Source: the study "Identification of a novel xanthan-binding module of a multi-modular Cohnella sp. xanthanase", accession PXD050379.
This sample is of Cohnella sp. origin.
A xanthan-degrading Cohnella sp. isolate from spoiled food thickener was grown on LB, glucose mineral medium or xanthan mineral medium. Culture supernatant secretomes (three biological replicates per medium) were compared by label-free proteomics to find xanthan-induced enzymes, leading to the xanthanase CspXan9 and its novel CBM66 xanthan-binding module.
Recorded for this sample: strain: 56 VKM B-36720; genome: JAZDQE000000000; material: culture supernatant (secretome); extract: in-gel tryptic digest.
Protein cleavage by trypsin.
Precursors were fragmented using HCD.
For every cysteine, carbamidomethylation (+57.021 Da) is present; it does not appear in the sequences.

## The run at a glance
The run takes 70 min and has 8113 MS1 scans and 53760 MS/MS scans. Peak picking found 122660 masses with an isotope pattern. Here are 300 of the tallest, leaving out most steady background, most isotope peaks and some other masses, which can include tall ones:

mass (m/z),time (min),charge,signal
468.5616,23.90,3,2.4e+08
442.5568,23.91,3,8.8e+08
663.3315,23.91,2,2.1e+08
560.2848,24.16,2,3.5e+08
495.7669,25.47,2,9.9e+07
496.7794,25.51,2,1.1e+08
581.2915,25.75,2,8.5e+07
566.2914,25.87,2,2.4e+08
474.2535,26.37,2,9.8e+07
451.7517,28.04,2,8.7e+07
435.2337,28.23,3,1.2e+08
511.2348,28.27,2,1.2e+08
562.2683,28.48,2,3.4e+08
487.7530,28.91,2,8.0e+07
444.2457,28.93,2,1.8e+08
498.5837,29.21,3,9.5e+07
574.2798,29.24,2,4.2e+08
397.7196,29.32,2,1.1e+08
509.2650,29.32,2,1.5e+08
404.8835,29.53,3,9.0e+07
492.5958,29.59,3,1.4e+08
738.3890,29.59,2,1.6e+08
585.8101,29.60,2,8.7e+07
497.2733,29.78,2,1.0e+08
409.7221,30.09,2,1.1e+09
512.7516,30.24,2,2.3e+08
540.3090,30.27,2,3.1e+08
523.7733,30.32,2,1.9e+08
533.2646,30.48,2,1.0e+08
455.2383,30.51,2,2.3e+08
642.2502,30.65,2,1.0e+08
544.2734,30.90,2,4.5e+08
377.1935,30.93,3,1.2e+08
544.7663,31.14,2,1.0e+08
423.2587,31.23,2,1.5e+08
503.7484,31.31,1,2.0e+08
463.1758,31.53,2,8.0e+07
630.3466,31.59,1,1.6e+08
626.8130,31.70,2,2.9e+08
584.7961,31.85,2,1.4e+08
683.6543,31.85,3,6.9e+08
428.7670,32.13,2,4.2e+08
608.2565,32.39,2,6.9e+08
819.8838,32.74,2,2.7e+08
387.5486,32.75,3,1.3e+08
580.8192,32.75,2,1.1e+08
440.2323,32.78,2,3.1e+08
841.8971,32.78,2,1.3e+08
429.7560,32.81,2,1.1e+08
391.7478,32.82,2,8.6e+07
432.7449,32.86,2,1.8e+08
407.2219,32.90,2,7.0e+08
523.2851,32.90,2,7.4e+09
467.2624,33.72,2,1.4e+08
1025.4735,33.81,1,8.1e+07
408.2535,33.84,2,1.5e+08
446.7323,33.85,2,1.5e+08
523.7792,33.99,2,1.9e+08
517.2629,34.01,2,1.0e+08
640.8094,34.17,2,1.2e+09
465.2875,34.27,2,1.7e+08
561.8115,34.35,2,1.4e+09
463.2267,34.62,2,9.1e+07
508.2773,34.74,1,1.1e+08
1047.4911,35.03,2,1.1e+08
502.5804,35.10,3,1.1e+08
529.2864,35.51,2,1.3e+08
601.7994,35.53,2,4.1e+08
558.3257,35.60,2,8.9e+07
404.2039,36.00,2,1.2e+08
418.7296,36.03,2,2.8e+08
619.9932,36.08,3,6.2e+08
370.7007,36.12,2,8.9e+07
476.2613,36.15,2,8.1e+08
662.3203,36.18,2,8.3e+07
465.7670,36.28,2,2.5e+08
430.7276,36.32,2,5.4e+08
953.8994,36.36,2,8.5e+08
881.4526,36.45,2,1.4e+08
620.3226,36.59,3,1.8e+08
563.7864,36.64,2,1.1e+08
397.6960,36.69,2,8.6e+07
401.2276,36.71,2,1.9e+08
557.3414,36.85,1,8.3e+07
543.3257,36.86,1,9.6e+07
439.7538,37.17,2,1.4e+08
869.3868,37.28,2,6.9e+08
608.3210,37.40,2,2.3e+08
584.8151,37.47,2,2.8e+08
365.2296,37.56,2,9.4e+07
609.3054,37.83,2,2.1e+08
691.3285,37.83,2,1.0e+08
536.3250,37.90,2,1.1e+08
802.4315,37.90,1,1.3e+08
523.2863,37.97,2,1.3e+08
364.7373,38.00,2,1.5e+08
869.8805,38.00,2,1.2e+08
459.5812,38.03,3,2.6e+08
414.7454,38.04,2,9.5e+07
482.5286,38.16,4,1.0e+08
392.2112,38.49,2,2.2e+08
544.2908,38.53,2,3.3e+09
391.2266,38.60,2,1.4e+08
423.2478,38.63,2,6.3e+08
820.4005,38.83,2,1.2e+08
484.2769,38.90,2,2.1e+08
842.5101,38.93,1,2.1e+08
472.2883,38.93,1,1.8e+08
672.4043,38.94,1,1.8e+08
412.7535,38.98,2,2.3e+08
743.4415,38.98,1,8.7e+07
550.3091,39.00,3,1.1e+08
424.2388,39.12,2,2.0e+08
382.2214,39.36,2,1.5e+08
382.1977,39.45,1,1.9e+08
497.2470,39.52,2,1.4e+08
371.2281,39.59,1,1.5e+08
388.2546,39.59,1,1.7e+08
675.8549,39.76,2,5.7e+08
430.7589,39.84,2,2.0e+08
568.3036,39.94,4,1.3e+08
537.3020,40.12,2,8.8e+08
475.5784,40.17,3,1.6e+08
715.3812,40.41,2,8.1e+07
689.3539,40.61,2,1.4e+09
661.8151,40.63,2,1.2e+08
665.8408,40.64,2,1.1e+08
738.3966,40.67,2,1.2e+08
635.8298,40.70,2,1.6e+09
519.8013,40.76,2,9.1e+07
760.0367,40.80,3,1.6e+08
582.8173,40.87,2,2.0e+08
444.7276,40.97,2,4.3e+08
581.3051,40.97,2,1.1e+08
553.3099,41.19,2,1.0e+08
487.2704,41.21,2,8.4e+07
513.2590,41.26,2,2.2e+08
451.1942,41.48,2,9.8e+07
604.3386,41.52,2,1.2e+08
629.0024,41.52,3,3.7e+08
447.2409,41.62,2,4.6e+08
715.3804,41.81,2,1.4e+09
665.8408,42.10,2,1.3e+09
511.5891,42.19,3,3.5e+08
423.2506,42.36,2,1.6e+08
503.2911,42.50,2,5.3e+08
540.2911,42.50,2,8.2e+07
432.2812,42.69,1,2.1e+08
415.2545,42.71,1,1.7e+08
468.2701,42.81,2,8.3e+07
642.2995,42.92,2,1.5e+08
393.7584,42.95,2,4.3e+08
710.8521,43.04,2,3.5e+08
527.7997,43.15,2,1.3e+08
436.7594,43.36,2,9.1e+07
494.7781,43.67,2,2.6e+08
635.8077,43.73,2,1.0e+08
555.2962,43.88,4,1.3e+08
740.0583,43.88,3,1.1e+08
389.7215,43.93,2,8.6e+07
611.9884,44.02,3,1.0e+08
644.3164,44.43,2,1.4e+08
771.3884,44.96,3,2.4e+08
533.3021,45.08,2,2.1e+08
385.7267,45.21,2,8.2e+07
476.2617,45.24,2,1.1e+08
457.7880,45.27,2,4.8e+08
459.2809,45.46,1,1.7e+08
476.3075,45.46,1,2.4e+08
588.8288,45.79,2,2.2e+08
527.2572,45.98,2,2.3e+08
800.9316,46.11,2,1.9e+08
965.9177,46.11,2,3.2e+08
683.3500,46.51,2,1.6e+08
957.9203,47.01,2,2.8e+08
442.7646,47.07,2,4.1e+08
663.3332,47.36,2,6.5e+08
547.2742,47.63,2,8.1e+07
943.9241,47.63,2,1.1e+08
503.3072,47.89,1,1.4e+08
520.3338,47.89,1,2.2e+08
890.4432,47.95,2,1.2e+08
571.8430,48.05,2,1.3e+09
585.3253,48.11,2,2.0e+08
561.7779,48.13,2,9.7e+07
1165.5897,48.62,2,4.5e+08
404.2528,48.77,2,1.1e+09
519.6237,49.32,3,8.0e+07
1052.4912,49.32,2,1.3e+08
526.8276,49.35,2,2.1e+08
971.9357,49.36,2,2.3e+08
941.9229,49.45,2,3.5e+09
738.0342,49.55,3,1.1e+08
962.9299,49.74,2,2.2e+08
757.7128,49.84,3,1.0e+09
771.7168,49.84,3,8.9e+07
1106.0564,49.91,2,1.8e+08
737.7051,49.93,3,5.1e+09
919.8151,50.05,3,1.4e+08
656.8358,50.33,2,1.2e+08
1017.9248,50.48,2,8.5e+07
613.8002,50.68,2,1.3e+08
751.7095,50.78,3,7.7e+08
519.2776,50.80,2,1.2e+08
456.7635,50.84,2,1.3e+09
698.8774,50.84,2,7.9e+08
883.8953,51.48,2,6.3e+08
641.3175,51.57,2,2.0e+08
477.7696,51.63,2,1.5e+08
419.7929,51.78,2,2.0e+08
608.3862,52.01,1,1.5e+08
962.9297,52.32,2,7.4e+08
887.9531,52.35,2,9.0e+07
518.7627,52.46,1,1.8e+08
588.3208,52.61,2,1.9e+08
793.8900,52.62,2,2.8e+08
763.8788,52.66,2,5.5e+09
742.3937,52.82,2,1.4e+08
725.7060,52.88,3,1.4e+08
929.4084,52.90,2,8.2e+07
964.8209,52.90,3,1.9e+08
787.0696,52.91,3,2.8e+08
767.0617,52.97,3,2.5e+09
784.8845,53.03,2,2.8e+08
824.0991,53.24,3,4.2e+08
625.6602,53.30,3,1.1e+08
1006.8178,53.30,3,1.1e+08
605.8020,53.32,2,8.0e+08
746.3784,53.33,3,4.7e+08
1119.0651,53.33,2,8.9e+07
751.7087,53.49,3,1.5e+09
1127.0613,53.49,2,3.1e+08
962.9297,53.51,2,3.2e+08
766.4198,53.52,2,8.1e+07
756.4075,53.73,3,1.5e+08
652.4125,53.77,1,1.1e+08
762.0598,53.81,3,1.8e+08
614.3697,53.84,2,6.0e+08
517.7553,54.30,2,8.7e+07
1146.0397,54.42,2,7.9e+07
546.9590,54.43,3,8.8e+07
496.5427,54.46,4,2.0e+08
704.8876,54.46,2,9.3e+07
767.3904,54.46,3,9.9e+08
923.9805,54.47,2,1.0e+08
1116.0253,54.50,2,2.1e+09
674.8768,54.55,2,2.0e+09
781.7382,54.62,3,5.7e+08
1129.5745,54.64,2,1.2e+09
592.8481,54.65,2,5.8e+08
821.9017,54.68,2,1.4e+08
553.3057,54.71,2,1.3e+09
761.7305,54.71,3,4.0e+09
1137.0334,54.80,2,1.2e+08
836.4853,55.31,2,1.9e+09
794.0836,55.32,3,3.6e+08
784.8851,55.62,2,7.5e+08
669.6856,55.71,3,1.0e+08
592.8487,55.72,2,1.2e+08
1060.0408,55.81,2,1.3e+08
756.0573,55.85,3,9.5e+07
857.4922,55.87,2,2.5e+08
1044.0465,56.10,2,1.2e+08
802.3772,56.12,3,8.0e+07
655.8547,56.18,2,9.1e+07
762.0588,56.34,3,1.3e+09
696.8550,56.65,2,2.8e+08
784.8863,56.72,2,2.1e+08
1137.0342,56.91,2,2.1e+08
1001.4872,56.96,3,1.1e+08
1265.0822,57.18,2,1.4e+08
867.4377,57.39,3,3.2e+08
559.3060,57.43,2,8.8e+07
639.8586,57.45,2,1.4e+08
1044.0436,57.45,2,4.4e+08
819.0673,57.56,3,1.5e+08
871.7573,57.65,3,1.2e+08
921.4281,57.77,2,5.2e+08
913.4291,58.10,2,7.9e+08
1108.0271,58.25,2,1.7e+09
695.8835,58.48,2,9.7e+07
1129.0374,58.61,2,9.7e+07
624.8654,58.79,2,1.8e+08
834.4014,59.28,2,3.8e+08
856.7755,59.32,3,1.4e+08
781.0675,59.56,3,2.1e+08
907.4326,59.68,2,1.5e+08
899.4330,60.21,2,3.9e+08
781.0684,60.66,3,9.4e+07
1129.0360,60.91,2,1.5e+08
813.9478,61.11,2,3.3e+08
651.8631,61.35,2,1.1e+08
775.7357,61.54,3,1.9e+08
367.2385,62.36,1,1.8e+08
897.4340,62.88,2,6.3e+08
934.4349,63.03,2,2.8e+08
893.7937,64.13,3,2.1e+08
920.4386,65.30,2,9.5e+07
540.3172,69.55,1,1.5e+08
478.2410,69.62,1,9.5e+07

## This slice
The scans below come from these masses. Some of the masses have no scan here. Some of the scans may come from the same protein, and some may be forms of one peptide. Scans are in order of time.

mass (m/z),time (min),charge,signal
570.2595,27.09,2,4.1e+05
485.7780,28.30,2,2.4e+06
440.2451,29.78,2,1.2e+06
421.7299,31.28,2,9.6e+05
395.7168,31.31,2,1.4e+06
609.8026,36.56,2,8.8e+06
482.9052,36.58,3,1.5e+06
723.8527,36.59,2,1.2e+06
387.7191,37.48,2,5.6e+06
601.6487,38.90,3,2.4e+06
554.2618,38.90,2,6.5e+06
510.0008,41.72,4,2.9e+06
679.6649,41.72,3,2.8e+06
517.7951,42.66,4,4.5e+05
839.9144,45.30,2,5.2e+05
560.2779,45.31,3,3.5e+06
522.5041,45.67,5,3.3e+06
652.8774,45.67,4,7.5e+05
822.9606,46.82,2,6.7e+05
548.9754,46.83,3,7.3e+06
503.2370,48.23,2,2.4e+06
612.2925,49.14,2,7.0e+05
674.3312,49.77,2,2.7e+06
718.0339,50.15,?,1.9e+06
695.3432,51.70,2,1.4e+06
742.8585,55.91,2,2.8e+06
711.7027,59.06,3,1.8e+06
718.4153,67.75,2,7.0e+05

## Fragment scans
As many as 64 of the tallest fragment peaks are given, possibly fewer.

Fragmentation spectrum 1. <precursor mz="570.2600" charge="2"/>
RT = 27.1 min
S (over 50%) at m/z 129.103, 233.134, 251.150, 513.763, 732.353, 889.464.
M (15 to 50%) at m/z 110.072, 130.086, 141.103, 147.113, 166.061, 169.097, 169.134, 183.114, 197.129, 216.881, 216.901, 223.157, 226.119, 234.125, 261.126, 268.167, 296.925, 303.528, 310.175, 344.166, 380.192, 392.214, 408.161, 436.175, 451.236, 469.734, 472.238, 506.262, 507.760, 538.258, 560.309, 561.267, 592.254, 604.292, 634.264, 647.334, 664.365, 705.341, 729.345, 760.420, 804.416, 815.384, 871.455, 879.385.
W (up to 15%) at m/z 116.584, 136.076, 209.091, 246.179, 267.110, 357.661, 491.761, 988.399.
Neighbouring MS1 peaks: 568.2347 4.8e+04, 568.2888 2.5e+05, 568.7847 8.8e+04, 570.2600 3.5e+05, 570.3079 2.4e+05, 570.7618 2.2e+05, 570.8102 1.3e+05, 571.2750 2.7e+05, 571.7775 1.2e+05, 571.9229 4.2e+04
Peptide matches:
#1 M(+15.99)LM(+15.99)GAGDDAVK (confidence 0.98)
Source protein: a variant or close relative of acetate--CoA ligase (acsA, A0ABT6TID4, Cohnella hashimotonis)
Assignments:
129.103: y(1)-H2O
130.086: y(1)-NH3
147.113: y(1)
197.129: b(2)-CH4SO
233.134: a(2)
246.179: y(2)
261.126: b(2)
344.166: b(3)-CH4SO
408.161: b(3)
538.258: prec-CH4SO++
604.292: y(6)
732.353: y(8)
815.384: y(9)-CH4SO
879.385: y(9)
Probable second peptide in the scan: LHELSPATGSK (2+, m/z 570.31): b(2) 251.150, b(3) 380.192, y(4) 392.214, y(7) 647.334, y(8) 760.420, y(9) 889.464

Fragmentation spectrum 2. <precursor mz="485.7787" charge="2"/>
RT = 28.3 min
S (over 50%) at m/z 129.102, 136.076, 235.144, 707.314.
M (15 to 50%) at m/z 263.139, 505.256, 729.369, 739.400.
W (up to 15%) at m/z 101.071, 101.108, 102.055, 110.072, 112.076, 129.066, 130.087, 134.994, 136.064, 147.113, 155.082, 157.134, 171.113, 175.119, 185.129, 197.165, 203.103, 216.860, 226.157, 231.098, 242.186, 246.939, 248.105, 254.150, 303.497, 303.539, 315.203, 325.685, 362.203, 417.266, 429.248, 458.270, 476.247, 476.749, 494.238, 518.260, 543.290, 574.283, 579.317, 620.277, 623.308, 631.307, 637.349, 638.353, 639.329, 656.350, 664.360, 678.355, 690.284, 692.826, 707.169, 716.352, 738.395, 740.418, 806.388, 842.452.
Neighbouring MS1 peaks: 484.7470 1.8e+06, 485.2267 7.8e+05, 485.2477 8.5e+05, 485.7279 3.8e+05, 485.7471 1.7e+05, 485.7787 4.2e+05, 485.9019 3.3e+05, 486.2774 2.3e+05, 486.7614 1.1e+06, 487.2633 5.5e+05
Peptide matches:
#1 KIWNNPAK (confidence 0.90)
Source protein: acetate--CoA ligase (acsA, A0ABT6TID4, Cohnella hashimotonis)
Assignments:
101.108: a(1)
129.102: y(1)-H2O
130.087: y(1)-NH3
147.113: y(1)
242.186: b(2)
315.203: y(3)
429.248: y(4)
543.290: y(5)
639.329: b(5)-NH3
656.350: b(5)
729.369: y(6)
842.452: y(7)

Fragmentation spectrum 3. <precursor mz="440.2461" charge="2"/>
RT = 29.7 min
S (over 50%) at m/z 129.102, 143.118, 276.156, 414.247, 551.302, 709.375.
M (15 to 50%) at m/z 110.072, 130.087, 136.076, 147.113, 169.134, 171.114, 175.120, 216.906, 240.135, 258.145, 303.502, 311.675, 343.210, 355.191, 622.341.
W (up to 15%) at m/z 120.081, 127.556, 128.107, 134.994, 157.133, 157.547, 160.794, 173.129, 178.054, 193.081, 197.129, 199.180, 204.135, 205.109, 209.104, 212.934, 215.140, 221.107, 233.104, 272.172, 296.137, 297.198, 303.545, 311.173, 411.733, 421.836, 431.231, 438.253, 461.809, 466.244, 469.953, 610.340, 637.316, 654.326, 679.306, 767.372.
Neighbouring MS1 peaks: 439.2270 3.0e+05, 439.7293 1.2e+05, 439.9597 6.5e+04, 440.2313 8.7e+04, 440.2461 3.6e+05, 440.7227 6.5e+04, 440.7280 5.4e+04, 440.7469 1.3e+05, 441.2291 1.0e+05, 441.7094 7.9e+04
Peptide matches:
#1 GLSAHAAPR (confidence 0.99)
Source protein: acetate--CoA ligase (acsA, A0ABT6TID4, Cohnella hashimotonis)
Assignments:
110.072: imm H
143.118: a(2)
171.114: b(2)
175.120: y(1)
209.104: internal AH
240.135: b(3)-H2O
258.145: b(3)
272.172: y(2)
276.156: y(5)++
296.137: internal SAH
311.173: b(4)-H2O
311.675: y(6)++
343.210: y(3)
355.191: y(7)++
411.733: y(8)++
414.247: y(4)
466.244: b(5)
551.302: y(5)
622.341: y(6)
709.375: y(7)

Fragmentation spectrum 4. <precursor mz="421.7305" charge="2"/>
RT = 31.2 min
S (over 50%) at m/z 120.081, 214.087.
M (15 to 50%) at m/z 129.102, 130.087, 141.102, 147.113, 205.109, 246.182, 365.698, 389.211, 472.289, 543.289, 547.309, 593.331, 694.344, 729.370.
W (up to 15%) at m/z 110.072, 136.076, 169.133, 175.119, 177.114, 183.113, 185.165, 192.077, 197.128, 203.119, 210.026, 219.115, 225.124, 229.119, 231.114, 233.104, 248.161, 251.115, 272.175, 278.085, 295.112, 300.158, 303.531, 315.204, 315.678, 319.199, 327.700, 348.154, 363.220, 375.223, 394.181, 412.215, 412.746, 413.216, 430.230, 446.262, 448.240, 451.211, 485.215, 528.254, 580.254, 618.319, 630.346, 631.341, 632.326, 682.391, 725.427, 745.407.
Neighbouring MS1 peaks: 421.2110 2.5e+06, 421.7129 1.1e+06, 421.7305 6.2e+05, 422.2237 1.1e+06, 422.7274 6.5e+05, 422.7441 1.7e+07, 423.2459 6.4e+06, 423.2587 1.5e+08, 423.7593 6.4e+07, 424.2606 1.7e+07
Against scan 2, the neutral mass is about 128.10 Da lighter. Recurring here: that scan's y(1), y(3), y(5) and y(6). Shifted by that mass: that scan's b(5) to 528.254 (b(4) here).
Peptide matches:
#1 IWNNPAK (confidence 0.90)
Source protein: acetate--CoA ligase (acsA, A0ABT6TID4, Cohnella hashimotonis)
Assignments:
129.102: y(1)-H2O
130.087: y(1)-NH3
147.113: y(1)
272.175: a(2)
315.204: y(3)
413.216: prec-NH3++
528.254: b(4)
543.289: y(5)
729.370: y(6)

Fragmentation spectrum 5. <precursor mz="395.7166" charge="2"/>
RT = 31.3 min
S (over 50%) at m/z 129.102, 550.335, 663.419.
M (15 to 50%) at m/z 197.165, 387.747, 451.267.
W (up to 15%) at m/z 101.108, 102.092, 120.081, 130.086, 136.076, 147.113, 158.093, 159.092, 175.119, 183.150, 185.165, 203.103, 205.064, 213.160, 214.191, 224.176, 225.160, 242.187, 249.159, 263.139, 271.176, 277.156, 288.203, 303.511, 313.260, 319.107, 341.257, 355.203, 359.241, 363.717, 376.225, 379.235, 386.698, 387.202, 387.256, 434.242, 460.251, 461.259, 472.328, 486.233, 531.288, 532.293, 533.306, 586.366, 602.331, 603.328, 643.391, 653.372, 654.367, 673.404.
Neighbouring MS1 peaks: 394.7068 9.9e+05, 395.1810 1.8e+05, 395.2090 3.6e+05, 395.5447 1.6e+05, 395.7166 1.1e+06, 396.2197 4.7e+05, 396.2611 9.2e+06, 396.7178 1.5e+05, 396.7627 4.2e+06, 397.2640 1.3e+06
Peptide matches:
#1 M(+15.99)GNLAIR (confidence 0.90)
Source protein: acetate--CoA ligase (acsA, A0ABT6TID4, Cohnella hashimotonis)
Assignments:
158.093: y(1)-NH3
175.119: y(1)
205.064: b(2)
271.176: y(2)-NH3
288.203: y(2)
319.107: b(3)
359.241: y(3)
363.717: prec-CH4SO++
387.202: prec-NH3++
472.328: y(4)
586.366: y(5)
643.391: y(6)

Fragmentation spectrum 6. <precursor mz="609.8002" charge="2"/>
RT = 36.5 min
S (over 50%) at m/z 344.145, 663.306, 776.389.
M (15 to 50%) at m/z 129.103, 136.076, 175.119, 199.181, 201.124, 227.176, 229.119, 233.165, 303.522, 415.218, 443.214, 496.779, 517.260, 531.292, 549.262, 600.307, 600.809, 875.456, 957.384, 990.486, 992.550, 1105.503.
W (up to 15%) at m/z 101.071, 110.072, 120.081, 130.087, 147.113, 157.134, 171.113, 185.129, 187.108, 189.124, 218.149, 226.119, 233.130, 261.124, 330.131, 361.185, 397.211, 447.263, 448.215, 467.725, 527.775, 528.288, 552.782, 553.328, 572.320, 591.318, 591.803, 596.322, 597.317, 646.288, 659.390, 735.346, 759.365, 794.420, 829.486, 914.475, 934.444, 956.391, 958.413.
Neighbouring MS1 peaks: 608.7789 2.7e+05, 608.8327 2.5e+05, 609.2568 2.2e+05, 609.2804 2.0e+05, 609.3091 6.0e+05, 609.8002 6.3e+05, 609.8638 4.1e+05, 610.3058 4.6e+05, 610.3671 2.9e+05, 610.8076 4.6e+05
Peptide matches:
#1 IDDVINTSGER (confidence 0.99)
Source protein: acetate--CoA ligase (acsA, A0ABT6TID4, Cohnella hashimotonis)
Assignments:
175.119: y(1)
201.124: a(2)
229.119: b(2)
330.131: internal DDV
344.145: b(3)
361.185: y(3)
415.218: a(4)
443.214: b(4)
448.215: y(4)
549.262: y(5)
663.306: y(6)
759.365: y(7)-NH3
776.389: y(7)
875.456: y(8)
990.486: y(9)
1105.503: y(10)

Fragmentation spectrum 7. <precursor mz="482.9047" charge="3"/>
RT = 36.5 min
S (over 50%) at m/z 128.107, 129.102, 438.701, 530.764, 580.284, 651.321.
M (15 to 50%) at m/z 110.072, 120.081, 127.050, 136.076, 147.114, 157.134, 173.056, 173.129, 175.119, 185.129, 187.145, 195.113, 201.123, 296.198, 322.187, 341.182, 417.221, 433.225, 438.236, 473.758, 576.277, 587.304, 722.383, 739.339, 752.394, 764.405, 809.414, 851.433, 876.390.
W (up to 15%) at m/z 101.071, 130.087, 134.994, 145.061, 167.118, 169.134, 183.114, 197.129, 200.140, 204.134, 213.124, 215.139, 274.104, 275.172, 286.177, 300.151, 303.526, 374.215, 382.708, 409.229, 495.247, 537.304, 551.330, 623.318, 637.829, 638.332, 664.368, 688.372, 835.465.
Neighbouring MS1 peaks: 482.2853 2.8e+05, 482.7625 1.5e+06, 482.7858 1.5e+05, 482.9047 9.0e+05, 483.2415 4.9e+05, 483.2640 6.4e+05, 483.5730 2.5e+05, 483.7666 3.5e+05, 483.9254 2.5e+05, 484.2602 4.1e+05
Peptide matches:
#1 GDTIALHYSDAQR (confidence 0.99)
Source protein: acetate--CoA ligase (acsA, A0ABT6TID4, Cohnella hashimotonis)
Assignments:
101.071: imm Q
110.072: imm H
136.076: imm Y
145.061: a(2)
173.056: b(2)
175.119: y(1)
274.104: b(3)
286.177: internal TIA
322.187: internal ALH
374.215: y(3)
438.701: y(7)++
495.247: y(8)++
530.764: y(9)++
576.277: y(5)
587.304: y(10)++
637.829: y(11)++
638.332: y(11)++ M+1
739.339: y(6)
876.390: y(7)
Probable second peptide in the scan: LSIAYQNR (2+, m/z 482.76): b(2) 201.123, y(3) 417.221, y(4) 580.284, y(5) 651.321, y(6) 764.405, y(7) 851.433

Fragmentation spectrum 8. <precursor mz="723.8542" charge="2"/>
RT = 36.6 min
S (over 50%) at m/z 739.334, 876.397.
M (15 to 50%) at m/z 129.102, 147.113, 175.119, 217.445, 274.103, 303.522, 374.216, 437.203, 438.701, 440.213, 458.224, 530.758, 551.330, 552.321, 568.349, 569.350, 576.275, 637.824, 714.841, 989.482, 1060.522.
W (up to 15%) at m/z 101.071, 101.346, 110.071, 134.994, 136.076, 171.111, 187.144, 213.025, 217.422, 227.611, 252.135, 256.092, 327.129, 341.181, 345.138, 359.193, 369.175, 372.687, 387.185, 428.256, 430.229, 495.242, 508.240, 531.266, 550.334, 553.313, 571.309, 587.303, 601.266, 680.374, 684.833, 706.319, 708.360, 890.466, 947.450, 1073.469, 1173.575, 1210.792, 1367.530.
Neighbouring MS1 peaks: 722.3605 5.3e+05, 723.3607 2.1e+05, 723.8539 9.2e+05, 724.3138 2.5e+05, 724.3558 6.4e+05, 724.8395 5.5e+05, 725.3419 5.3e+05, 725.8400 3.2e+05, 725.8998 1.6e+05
The same neutral mass as scan 7, in a different charge state and at about the same time. Shared peaks include that scan's y(5), y(6), y(7), y(7)++, y(8)++, y(9)++, y(10)++ and y(11)++.
Peptide matches:
#1 GDTIALHYSDAQR (confidence 0.99)
Source protein: acetate--CoA ligase (acsA, A0ABT6TID4, Cohnella hashimotonis)
Assignments:
101.071: imm Q
110.071: imm H
136.076: imm Y
175.119: y(1)
256.092: b(3)-H2O
274.103: b(3)
359.193: a(4)
369.175: b(4)-H2O
374.216: y(3)
387.185: b(4)
430.229: a(5)
438.701: y(7)++
440.213: b(5)-H2O
458.224: b(5)
495.242: y(8)++
530.758: y(9)++
571.309: b(6)
576.275: y(5)
587.303: y(10)++
637.824: y(11)++
680.374: a(7)
708.360: b(7)
714.841: prec-H2O++
739.334: y(6)
876.397: y(7)
989.482: y(8)
1060.522: y(9)
1073.469: b(10)

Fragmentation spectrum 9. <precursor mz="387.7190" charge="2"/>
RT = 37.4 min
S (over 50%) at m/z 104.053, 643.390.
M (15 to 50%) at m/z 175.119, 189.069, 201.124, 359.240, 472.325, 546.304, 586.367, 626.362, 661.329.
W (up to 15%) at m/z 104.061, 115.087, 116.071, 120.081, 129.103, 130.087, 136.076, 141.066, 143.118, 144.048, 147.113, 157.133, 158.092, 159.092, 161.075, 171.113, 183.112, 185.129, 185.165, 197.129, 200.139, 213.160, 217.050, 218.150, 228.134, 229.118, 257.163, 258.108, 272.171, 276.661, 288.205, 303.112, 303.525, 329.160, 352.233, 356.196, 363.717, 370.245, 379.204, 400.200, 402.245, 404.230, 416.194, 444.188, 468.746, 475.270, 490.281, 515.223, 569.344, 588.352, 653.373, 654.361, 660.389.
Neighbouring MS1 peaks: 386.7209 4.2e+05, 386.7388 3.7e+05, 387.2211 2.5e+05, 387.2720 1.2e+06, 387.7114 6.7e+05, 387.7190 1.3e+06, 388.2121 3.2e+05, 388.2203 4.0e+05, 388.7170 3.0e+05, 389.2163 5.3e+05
Compared with scan 5, this peptide measures about 16.00 Da lighter. The peaks in common include scan 5's y(1), y(2), y(3), y(4), y(5) and y(6). Shifted by that mass: scan 5's b(2) to 189.069, b(3) to 303.112.
Peptide matches:
#1 MGNLAIR (confidence 0.99)
Source protein: acetate--CoA ligase (acsA, A0ABT6TID4, Cohnella hashimotonis)
Assignments:
104.053: imm M
157.133: internal LA-CO
158.092: y(1)-NH3
161.075: a(2)
175.119: y(1)
185.129: internal LA
189.069: b(2)
200.139: internal NL-CO
228.134: internal NL
288.205: y(2)
303.112: b(3)
356.196: internal GNLA
359.240: y(3)
379.204: prec-NH3++
416.194: b(4)
472.325: y(4)
569.344: y(5)-NH3
586.367: y(5)
626.362: y(6)-NH3
643.390: y(6)

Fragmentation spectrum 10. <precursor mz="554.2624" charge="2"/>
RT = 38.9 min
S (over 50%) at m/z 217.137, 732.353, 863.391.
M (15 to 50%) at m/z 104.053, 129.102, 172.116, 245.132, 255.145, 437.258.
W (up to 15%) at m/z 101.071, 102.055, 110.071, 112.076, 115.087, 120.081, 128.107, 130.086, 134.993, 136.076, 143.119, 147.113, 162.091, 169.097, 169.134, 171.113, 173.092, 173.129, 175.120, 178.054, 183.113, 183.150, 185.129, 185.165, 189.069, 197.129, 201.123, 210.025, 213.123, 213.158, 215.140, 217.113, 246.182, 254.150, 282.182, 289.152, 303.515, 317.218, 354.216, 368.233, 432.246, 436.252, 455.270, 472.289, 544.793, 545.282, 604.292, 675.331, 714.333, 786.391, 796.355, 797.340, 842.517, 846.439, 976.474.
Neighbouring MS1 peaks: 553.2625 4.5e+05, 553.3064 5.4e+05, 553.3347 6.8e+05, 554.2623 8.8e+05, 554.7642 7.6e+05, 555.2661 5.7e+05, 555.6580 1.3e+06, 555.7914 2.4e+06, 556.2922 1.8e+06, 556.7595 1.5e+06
Against scan 1, the neutral mass is about 32.00 Da lighter. Shared peaks include scan 1's y(1), y(2), y(6) and y(8).
Peptide matches:
#1 MLMGAGDDAVK (confidence 0.99)
Source protein: a variant or close relative of acetate--CoA ligase (acsA, A0ABT6TID4, Cohnella hashimotonis)
Assignments:
104.053: imm M
129.102: y(1)-H2O
130.086: y(1)-NH3
143.119: internal AV-CO
147.113: y(1)
171.113: internal AV
189.069: internal MG
217.137: a(2)
245.132: b(2)
246.182: y(2)
317.218: y(3)
432.246: y(4)
604.292: y(6)
675.331: y(7)
732.353: y(8)
863.391: y(9)
976.474: y(10)

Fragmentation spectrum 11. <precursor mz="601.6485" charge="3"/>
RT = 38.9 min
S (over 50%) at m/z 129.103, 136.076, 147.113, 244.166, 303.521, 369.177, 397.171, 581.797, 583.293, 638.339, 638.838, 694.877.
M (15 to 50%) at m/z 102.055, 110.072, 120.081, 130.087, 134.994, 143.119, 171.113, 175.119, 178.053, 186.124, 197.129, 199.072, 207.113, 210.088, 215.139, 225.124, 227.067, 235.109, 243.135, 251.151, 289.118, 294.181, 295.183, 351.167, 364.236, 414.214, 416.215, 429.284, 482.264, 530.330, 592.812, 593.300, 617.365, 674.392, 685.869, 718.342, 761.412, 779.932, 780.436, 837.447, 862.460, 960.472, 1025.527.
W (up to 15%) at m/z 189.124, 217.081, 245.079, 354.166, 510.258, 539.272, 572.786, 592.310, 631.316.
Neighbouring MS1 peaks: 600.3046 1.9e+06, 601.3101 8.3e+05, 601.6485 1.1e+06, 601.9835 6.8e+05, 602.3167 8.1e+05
Peptide matches:
#1 EDGLILHYTSGSTGKPK (confidence 0.99)
Source protein: acetate--CoA ligase (acsA, A0ABT6TID4, Cohnella hashimotonis)
Assignments:
102.055: a(1)
110.072: imm H
129.103: y(1)-H2O
130.087: y(1)-NH3
136.076: imm Y
143.119: internal GL-CO
147.113: y(1)
171.113: internal GL
186.124: internal GK
217.081: a(2)
227.067: b(2)-H2O
244.166: y(2)
245.079: b(2)
251.151: internal LH
364.236: internal ILH
397.171: b(4)-H2O
414.214: internal LHY
429.284: y(4)
510.258: b(5)-H2O
530.330: y(5)
572.786: y(11)-H2O++
581.797: y(11)++
617.365: y(6)
638.339: y(12)++
638.838: y(12)++ M+1
674.392: y(7)
685.869: y(13)-H2O++
694.877: y(13)++
761.412: y(8)
779.932: y(15)++
780.436: y(15)++ M+1
837.447: y(16)++
862.460: y(9)
1025.527: y(10)

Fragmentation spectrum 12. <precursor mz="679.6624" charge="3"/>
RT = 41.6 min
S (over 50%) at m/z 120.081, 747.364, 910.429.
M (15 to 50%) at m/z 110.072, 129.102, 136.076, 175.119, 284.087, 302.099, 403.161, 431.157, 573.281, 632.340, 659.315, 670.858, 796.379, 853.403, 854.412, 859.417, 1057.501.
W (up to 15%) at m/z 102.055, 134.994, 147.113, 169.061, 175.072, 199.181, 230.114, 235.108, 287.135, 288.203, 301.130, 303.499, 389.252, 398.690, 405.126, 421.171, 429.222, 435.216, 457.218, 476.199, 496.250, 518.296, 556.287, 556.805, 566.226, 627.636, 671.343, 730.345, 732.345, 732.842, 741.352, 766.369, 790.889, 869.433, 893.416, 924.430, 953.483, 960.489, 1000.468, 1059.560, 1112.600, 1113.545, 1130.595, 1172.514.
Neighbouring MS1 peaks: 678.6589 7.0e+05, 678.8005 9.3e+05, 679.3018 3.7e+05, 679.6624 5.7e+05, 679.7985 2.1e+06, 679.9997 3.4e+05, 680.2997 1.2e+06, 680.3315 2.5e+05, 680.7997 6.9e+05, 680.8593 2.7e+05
Peptide matches:
#1 GVYHVQNAMIQHYYTGR (confidence 0.99)
Source protein: acetate--CoA ligase (acsA, A0ABT6TID4, Cohnella hashimotonis)
Assignments:
110.072: imm H
129.102: a(2)
136.076: imm Y
175.119: y(1)
398.690: y(6)++
429.222: a(4)
435.216: b(8)++
457.218: b(4)
496.250: y(4)
556.287: b(5)
573.281: y(14)+++
627.636: y(15)+++
659.315: y(5)
732.345: y(12)-H2O++
732.842: y(12)-NH3++
741.352: y(12)++
790.889: y(13)++
796.379: y(6)
859.417: y(14)++
869.433: b(8)
924.430: y(7)
1000.468: b(9)
1113.545: b(10)

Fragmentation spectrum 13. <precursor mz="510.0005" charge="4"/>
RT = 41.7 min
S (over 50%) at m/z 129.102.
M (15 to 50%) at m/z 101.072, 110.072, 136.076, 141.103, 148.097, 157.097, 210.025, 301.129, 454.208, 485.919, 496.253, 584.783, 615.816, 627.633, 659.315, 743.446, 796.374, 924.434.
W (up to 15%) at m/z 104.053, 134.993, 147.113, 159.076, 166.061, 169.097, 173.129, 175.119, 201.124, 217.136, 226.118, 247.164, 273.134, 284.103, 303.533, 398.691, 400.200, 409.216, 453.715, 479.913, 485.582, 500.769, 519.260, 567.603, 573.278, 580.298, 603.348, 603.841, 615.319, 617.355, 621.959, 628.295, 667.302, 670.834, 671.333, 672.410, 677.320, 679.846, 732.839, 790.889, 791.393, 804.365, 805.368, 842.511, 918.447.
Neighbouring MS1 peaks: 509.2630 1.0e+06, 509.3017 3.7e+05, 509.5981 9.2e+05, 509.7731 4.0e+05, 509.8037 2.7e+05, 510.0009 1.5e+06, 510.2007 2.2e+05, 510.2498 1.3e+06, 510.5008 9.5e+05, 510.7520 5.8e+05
The same neutral mass as scan 12, at another charge and at about the same time. The peaks in common include that scan's y(4), y(5), y(6), y(6)++, y(7), y(13)++, y(14)+++ and y(15)+++.
Peptide matches:
#1 GVYHVQNAMIQHYYTGR (confidence 0.99)
Source protein: acetate--CoA ligase (acsA, A0ABT6TID4, Cohnella hashimotonis)
Assignments:
101.072: imm Q
104.053: imm M
110.072: imm H
129.102: a(2)
136.076: imm Y
157.097: b(2)
159.076: internal TG
175.119: y(1)
273.134: internal YH-CO
301.129: internal YH
398.691: y(6)++
400.200: internal VYH
453.715: y(7)-H2O++
454.208: y(7)-NH3++
496.253: y(4)
519.260: y(8)++
573.278: y(14)+++
584.783: y(9)++
627.633: y(15)+++
659.315: y(5)
677.320: y(11)++
732.839: y(12)-NH3++
790.889: y(13)++
791.393: y(13)++ M+1
796.374: y(6)
924.434: y(7)

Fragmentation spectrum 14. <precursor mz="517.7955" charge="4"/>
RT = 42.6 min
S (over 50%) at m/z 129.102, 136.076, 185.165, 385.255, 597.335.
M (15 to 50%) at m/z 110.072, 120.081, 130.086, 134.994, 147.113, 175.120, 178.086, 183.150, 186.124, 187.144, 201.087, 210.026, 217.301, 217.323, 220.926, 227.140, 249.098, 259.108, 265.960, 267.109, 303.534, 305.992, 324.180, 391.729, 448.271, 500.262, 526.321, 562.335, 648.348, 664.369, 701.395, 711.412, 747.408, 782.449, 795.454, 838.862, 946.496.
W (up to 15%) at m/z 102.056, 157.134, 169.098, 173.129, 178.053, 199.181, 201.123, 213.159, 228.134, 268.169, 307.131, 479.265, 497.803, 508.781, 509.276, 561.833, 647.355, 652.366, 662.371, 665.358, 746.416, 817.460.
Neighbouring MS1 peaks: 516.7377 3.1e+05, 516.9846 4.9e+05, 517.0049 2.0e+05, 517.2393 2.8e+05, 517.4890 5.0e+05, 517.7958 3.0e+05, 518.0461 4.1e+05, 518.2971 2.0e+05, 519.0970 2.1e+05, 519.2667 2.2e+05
Peptide matches:
#1 LVEHPAVAEAGVIGKPDPLR (confidence 0.99)
Source protein: acetate--CoA ligase (acsA, A0ABT6TID4, Cohnella hashimotonis)
Assignments:
102.056: imm E
110.072: imm H
175.120: y(1)
185.165: a(2)
213.159: b(2)
228.134: internal AGV
324.180: b(6)++
385.255: y(3)
391.729: y(7)++
448.271: y(8)++
479.265: b(4)
497.803: y(9)++
500.262: b(10)-H2O++
509.276: b(10)++
526.321: y(10)++
561.833: y(11)++
562.335: y(11)++ M+1
597.335: y(5)
647.355: b(6)
652.366: y(19)+++
711.412: y(14)++
746.416: b(7)
782.449: y(7)
795.454: y(16)++
817.460: b(8)
946.496: b(9)

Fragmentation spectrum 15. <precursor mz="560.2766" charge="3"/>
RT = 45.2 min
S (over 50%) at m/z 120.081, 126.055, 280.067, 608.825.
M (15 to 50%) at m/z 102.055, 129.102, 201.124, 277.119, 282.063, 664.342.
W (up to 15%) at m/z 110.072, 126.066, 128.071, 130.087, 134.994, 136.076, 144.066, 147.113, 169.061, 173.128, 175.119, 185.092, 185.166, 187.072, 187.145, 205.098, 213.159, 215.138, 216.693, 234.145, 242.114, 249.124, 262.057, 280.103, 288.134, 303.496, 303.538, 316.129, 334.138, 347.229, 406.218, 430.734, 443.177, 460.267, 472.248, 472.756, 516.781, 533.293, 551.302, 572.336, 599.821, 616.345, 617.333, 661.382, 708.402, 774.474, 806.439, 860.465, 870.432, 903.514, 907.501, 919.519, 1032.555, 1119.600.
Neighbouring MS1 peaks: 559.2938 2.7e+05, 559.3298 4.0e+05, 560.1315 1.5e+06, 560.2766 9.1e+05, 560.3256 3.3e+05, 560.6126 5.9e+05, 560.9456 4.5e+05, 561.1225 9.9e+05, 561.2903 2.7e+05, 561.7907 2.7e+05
Peptide matches:
#1 EGFEPSEELKADISK (confidence 0.99)
Source protein: acetate--CoA ligase (acsA, A0ABT6TID4, Cohnella hashimotonis)
Assignments:
102.055: a(1)
120.081: imm F
129.102: y(1)-H2O
130.087: y(1)-NH3
147.113: y(1)
169.061: b(2)-H2O
187.072: b(2)
234.145: y(2)
316.129: b(3)-H2O
334.138: b(3)
347.229: y(3)
443.177: internal EPSE
516.781: y(9)++
533.293: y(5)
599.821: y(11)-H2O++
608.825: y(11)++
661.382: y(6)
664.342: y(12)-H2O++
774.474: y(7)
903.514: y(8)
1032.555: y(9)
1119.600: y(10)

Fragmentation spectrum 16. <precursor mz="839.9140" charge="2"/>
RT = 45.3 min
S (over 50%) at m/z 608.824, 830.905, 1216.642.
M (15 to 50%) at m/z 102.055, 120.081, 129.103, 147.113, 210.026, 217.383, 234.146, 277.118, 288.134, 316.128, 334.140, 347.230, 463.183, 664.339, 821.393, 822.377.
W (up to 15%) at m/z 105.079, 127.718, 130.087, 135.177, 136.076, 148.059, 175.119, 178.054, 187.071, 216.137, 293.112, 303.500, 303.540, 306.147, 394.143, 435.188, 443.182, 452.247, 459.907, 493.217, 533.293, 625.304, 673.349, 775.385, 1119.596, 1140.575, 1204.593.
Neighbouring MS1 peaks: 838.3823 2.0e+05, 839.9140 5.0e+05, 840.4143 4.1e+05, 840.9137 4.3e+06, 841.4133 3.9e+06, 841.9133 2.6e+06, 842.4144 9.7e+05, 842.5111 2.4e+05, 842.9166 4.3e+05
The same neutral mass as scan 15, at another charge and at about the same time. The peaks in common include that scan's b(2), b(3), y(1), y(2), y(3), y(5), y(10) and y(11)++.
Peptide matches:
#1 EGFEPSEELKADISK (confidence 0.99)
Source protein: acetate--CoA ligase (acsA, A0ABT6TID4, Cohnella hashimotonis)
Assignments:
102.055: a(1)
120.081: imm F
129.103: y(1)-H2O
130.087: y(1)-NH3
147.113: y(1)
187.071: b(2)
216.137: y(2)-H2O
234.146: y(2)
277.118: internal FE
306.147: a(3)
316.128: b(3)-H2O
334.140: b(3)
347.230: y(3)
435.188: a(4)
463.183: b(4)
533.293: y(5)
608.824: y(11)++
664.339: y(12)-H2O++
673.349: y(12)++
775.385: y(14)++
830.905: prec-H2O++
1119.596: y(10)
1216.642: y(11)

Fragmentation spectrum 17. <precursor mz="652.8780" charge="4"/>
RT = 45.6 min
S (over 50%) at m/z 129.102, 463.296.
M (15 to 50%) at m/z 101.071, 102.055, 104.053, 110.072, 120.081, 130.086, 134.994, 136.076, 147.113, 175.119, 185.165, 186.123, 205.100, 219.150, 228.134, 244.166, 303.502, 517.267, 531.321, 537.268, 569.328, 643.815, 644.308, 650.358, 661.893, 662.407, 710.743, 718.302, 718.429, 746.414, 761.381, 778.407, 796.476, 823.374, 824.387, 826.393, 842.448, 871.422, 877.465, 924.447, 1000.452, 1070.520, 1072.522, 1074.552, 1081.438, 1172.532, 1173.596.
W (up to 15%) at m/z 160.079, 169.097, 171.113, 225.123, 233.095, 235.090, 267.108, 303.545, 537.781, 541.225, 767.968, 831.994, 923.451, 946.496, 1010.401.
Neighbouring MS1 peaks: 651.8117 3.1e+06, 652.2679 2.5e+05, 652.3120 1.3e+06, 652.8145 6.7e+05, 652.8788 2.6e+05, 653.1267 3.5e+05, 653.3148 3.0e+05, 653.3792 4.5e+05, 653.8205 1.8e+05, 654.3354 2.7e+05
Compared with scan 14, the neutral mass is about 540.33 Da heavier. Recurring here: that scan's b(7) and b(9). Moved by the same mass, divided by the ion's charge: scan 14's y(7)++ to 661.893 (y(12)++ here), y(8)++ to 718.429 (y(13)++ here), y(9)++ to 767.968 (y(14)++ here), y(10)++ to 796.476 (y(15)++ here), y(11)++ to 831.994 (y(16)++ here).
Peptide matches:
#1 LVEHPAVAEAGVIGKPDPLRGEIIK (confidence 0.90)
Source protein: acetate--CoA ligase (acsA, A0ABT6TID4, Cohnella hashimotonis)
Assignments:
102.055: imm E
110.072: imm H
129.102: y(1)-H2O
130.086: y(1)-NH3
147.113: y(1)
185.165: a(2)
228.134: internal AGV
463.296: y(8)++
531.321: y(15)+++
537.781: b(11)++
569.328: y(10)++
661.893: y(12)++
710.743: y(21)+++
718.429: y(13)++
746.414: b(7)
767.968: y(14)++
796.476: y(15)++
831.994: y(16)++
842.448: b(17)++
946.496: b(9)
1074.552: b(11)

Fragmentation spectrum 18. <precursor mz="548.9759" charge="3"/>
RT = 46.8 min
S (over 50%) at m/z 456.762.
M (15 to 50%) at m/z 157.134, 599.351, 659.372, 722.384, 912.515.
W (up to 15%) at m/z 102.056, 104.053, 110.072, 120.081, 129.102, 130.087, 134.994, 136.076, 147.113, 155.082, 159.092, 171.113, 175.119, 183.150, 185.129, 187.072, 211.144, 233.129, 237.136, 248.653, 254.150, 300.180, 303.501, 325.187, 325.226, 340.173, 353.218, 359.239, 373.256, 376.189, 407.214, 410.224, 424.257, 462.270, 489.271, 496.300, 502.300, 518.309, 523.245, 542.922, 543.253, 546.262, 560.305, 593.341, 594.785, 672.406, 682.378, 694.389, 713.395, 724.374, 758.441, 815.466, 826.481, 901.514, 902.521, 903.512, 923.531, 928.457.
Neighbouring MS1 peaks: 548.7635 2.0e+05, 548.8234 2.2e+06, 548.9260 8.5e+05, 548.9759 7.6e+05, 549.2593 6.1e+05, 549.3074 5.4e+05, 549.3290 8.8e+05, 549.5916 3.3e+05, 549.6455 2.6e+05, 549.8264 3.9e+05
Peptide matches:
#1 HVLSVGEPLNPEVVR (confidence 0.99)
Source protein: acetate--CoA ligase (acsA, A0ABT6TID4, Cohnella hashimotonis)
Assignments:
102.056: imm E
110.072: imm H
175.119: y(1)
237.136: b(2)
300.180: y(5)++
325.187: internal PLN
373.256: y(3)
410.224: b(8)++
462.270: y(8)++
502.300: y(4)
518.309: b(5)-H2O
593.341: b(6)
599.351: y(5)
694.389: a(7)
713.395: y(6)
722.384: b(7)
826.481: y(7)
923.531: y(8)

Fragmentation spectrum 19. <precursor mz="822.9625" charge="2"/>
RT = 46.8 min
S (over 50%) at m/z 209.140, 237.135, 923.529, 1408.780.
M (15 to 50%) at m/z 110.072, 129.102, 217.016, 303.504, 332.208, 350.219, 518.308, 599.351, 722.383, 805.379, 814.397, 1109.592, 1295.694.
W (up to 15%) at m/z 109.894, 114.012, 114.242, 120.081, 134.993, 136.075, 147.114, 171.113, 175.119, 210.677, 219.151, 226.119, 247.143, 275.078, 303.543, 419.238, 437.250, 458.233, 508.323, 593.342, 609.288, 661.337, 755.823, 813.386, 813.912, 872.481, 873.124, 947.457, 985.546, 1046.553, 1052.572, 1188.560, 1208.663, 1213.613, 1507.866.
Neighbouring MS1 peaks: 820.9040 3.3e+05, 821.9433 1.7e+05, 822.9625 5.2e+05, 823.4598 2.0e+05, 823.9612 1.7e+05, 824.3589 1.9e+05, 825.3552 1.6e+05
The same neutral mass as scan 18, in a different charge state and at about the same time. Recurring here: that scan's b(2), b(6), b(7), y(1), y(5) and y(8).
Peptide matches:
#1 HVLSVGEPLNPEVVR (confidence 0.99)
Source protein: acetate--CoA ligase (acsA, A0ABT6TID4, Cohnella hashimotonis)
Assignments:
110.072: imm H
175.119: y(1)
209.140: a(2)
237.135: b(2)
332.208: b(3)-H2O
350.219: b(3)
419.238: b(4)-H2O
437.250: b(4)
518.308: b(5)-H2O
593.342: b(6)
599.351: y(5)
722.383: b(7)
923.529: y(8)
1046.553: b(10)
1052.572: y(9)
1109.592: y(10)
1208.663: y(11)
1295.694: y(12)
1408.780: y(13)

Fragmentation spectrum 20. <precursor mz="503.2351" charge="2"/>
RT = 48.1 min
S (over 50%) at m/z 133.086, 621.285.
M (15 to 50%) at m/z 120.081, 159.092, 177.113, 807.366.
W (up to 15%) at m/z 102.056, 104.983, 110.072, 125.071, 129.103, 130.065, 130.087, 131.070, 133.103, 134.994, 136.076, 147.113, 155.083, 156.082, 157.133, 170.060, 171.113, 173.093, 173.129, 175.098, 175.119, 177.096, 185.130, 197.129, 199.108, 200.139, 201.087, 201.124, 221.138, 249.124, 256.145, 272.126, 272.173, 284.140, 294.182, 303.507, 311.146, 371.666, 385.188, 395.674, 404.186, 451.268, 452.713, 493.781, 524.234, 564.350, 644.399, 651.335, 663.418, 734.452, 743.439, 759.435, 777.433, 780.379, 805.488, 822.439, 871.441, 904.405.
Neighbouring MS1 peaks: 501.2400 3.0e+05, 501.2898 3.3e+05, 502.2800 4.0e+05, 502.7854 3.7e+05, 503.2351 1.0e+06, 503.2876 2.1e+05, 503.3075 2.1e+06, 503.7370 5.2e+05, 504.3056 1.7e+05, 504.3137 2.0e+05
Peptide matches:
#1 TPWPSMMR (confidence 0.98)
Source protein: acetate--CoA ligase (acsA, A0ABT6TID4, Cohnella hashimotonis)
Assignments:
159.092: imm W
171.113: a(2)
175.119: y(1)
199.108: b(2)
311.146: y(5)++
385.188: b(3)
395.674: y(6)-NH3++
404.186: y(6)++
452.713: y(7)++
524.234: y(4)
621.285: y(5)
807.366: y(6)

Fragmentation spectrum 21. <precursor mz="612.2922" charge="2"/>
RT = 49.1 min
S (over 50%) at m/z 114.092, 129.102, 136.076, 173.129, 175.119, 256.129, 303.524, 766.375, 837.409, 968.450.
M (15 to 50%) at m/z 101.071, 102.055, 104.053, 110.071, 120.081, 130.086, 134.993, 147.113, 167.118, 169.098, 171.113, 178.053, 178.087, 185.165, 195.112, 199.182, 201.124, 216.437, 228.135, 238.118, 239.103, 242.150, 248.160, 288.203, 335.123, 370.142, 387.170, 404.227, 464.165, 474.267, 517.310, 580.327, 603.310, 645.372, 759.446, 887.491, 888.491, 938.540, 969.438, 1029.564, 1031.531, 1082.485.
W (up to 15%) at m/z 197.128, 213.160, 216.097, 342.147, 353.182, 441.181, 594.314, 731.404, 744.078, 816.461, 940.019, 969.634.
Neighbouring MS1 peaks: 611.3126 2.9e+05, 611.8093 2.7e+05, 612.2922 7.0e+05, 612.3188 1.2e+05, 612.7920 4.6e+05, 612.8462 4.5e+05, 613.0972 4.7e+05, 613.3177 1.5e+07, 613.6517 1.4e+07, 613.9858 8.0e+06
Peptide matches:
#1 (+42.01)-VNMAYEAIDR (confidence 0.70)
Source protein: acetate--CoA ligase (acsA, A0ABT6TID4, Cohnella hashimotonis), if the peptide is right
Assignments:
102.055: imm E
104.053: imm M
114.092: a(1)
136.076: imm Y
175.119: y(1)
228.135: a(2)
238.118: b(2)-H2O
239.103: b(2)-NH3
256.129: b(2)
370.142: b(3)-NH3
387.170: b(3)
441.181: b(4)-NH3
474.267: y(4)
603.310: y(5)
766.375: y(6)
837.409: y(7)
968.450: y(8)
1082.485: y(9)

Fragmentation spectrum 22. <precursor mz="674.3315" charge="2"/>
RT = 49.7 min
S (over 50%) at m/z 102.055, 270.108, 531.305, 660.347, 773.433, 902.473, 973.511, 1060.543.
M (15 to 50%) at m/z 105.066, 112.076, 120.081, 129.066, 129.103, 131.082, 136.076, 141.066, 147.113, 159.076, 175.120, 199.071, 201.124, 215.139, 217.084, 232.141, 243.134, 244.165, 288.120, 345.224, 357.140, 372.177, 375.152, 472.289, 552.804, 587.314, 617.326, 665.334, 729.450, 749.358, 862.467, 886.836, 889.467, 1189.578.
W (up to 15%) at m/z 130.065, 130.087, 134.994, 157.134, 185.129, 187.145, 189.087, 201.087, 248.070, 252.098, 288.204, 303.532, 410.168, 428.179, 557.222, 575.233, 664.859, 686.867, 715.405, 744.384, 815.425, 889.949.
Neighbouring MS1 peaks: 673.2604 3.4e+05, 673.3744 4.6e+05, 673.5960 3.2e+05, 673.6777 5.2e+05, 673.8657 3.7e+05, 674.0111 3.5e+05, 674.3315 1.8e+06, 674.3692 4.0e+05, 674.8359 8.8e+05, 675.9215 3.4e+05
Peptide matches:
#1 ASESAEIEWLGR (confidence 0.99)
Source protein: acetate--CoA ligase (acsA, A0ABT6TID4, Cohnella hashimotonis)
Assignments:
102.055: imm E
131.082: a(2)
141.066: b(2)-H2O
159.076: b(2)
175.120: y(1)
189.087: internal SE-CO
199.071: internal SE-H2O
201.087: internal AE
215.139: internal EI-CO
217.084: internal SE
232.141: y(2)
243.134: internal EI
270.108: b(3)-H2O
288.120: b(3)
345.224: y(3)
357.140: b(4)-H2O
372.177: internal EIE
375.152: b(4)
428.179: b(5)-H2O
531.305: y(4)
557.222: b(6)-H2O
575.233: b(6)
660.347: y(5)
773.433: y(6)
902.473: y(7)
973.511: y(8)
1060.543: y(9)
1189.578: y(10)

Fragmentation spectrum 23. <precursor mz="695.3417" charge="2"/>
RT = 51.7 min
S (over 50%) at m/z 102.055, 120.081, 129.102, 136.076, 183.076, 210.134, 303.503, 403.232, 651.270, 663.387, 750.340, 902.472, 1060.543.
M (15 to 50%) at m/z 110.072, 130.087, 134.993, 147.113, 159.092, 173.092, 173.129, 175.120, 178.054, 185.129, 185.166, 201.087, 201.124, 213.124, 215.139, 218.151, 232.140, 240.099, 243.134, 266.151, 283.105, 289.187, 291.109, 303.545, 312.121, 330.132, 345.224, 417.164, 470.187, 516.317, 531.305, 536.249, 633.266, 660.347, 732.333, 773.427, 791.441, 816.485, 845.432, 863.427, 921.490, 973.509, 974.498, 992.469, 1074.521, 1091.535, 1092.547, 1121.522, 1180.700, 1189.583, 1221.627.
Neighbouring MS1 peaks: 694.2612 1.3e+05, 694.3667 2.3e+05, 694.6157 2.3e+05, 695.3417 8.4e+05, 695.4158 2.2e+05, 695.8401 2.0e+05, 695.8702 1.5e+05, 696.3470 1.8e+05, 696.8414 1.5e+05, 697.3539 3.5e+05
Relative to scan 22, this peptide measures about 42.02 Da heavier. Shared peaks include that scan's y(3), y(4), y(5), y(6), y(7), y(8), y(9) and y(10). Moved by the same mass: scan 22's b(3) to 330.132, b(4) to 417.164.
Peptide matches:
#1 (+42.01)-ASESAEIEWLGR (confidence 0.85)
Source protein: acetate--CoA ligase (acsA, A0ABT6TID4, Cohnella hashimotonis)
Assignments:
102.055: imm E
159.092: imm W
173.092: a(2)
175.120: y(1)
183.076: b(2)-H2O
201.087: b(2)
232.140: y(2)
312.121: b(3)-H2O
330.132: b(3)
345.224: y(3)
417.164: b(4)
470.187: b(5)-H2O
531.305: y(4)
660.347: y(5)
773.427: y(6)
902.472: y(7)
973.509: y(8)
1060.543: y(9)
1189.583: y(10)

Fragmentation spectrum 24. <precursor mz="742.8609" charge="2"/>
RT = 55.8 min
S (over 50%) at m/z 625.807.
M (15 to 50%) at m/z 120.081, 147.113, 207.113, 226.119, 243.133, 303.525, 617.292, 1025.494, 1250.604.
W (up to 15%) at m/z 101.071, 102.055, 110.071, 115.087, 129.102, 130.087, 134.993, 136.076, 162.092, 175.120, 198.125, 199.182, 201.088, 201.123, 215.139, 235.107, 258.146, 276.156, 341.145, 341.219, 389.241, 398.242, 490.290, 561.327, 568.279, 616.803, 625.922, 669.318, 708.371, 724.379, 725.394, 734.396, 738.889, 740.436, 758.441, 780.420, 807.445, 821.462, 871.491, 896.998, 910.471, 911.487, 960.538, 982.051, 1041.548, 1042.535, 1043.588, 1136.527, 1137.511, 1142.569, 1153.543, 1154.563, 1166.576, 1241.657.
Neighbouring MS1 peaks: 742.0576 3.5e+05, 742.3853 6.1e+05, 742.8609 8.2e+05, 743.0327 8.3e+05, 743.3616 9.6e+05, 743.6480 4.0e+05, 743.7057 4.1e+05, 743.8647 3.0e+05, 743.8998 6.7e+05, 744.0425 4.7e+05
Peptide matches:
#1 FSPQDWYATLEK (confidence 0.99)
Source protein: acetate--CoA ligase (acsA, A0ABT6TID4, Cohnella hashimotonis)
Assignments:
101.071: imm Q
102.055: imm E
120.081: imm F
129.102: y(1)-H2O
130.087: y(1)-NH3
136.076: imm Y
147.113: y(1)
198.125: internal PQ-CO
207.113: a(2)
215.139: internal TL
226.119: internal PQ
235.107: b(2)
243.133: internal LE
258.146: y(2)-H2O
276.156: y(2)
341.145: internal PQD
389.241: y(3)
490.290: y(4)
561.327: y(5)
568.279: y(9)-H2O++
616.803: y(10)-H2O++
617.292: y(10)-NH3++
625.807: y(10)++
669.318: y(11)++
724.379: y(6)
910.471: y(7)
1025.494: y(8)
1136.527: y(9)-NH3
1153.543: y(9)
1250.604: y(10)

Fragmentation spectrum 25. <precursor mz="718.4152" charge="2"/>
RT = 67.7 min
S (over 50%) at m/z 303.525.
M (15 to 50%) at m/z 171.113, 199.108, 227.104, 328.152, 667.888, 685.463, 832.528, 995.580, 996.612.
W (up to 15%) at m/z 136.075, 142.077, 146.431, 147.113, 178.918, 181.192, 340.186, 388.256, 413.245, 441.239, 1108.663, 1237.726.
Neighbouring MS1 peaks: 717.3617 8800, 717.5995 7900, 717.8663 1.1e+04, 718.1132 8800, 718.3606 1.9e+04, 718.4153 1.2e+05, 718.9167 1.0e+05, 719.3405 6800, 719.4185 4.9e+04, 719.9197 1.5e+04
Peptide matches:
#1 TPELYFALLGALK (confidence 0.99)
Source protein: acetate--CoA ligase (acsA, A0ABT6TID4, Cohnella hashimotonis)
Assignments:
136.075: imm Y
147.113: y(1)
171.113: a(2)
199.108: b(2)
227.104: internal PE
328.152: b(3)
340.186: internal PEL
388.256: y(4)
441.239: b(4)
667.888: y(12)++
685.463: y(7)
832.528: y(8)
995.580: y(9)
1108.663: y(10)
1237.726: y(11)

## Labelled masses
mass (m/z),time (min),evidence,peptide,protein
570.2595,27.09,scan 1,M(+15.99)LM(+15.99)GAGDDAVK,a variant or close relative of acsA
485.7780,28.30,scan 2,KIWNNPAK,acsA
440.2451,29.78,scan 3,GLSAHAAPR,acsA
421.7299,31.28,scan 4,IWNNPAK,acsA
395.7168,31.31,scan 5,M(+15.99)GNLAIR,acsA
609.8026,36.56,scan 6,IDDVINTSGER,acsA
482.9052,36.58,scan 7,GDTIALHYSDAQR,acsA
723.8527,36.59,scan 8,GDTIALHYSDAQR,acsA
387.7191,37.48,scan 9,MGNLAIR,acsA
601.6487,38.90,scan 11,EDGLILHYTSGSTGKPK,acsA
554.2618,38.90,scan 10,MLMGAGDDAVK,a variant or close relative of acsA
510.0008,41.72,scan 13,GVYHVQNAMIQHYYTGR,acsA
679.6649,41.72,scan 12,GVYHVQNAMIQHYYTGR,acsA
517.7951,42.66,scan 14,LVEHPAVAEAGVIGKPDPLR,acsA
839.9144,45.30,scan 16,EGFEPSEELKADISK,acsA
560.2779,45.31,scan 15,EGFEPSEELKADISK,acsA
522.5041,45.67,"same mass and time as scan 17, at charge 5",LVEHPAVAEAGVIGKPDPLRGEIIK,acsA
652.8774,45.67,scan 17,LVEHPAVAEAGVIGKPDPLRGEIIK,acsA
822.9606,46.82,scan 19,HVLSVGEPLNPEVVR,acsA
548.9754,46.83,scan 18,HVLSVGEPLNPEVVR,acsA
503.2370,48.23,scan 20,TPWPSMMR,acsA
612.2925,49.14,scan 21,(+42.01)-VNMAYEAIDR (uncertain),"acsA, if the peptide is right"
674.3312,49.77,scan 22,ASESAEIEWLGR,acsA
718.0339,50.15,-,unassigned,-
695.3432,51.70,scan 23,(+42.01)-ASESAEIEWLGR,acsA
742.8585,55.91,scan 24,FSPQDWYATLEK,acsA
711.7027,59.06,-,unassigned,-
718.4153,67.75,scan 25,TPELYFALLGALK,acsA

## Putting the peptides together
- Scans 1, 2, 3, 4, 5, 6, 7, 8, 9, 10, 11, 12, 13, 14, 15, 16, 17, 18, 19, 20, 22, 23, 24 and 25: 17 peptides of acetate--CoA ligase (acsA, A0ABT6TID4, Cohnella hashimotonis) or of its close relatives. Scan 21 may belong here too.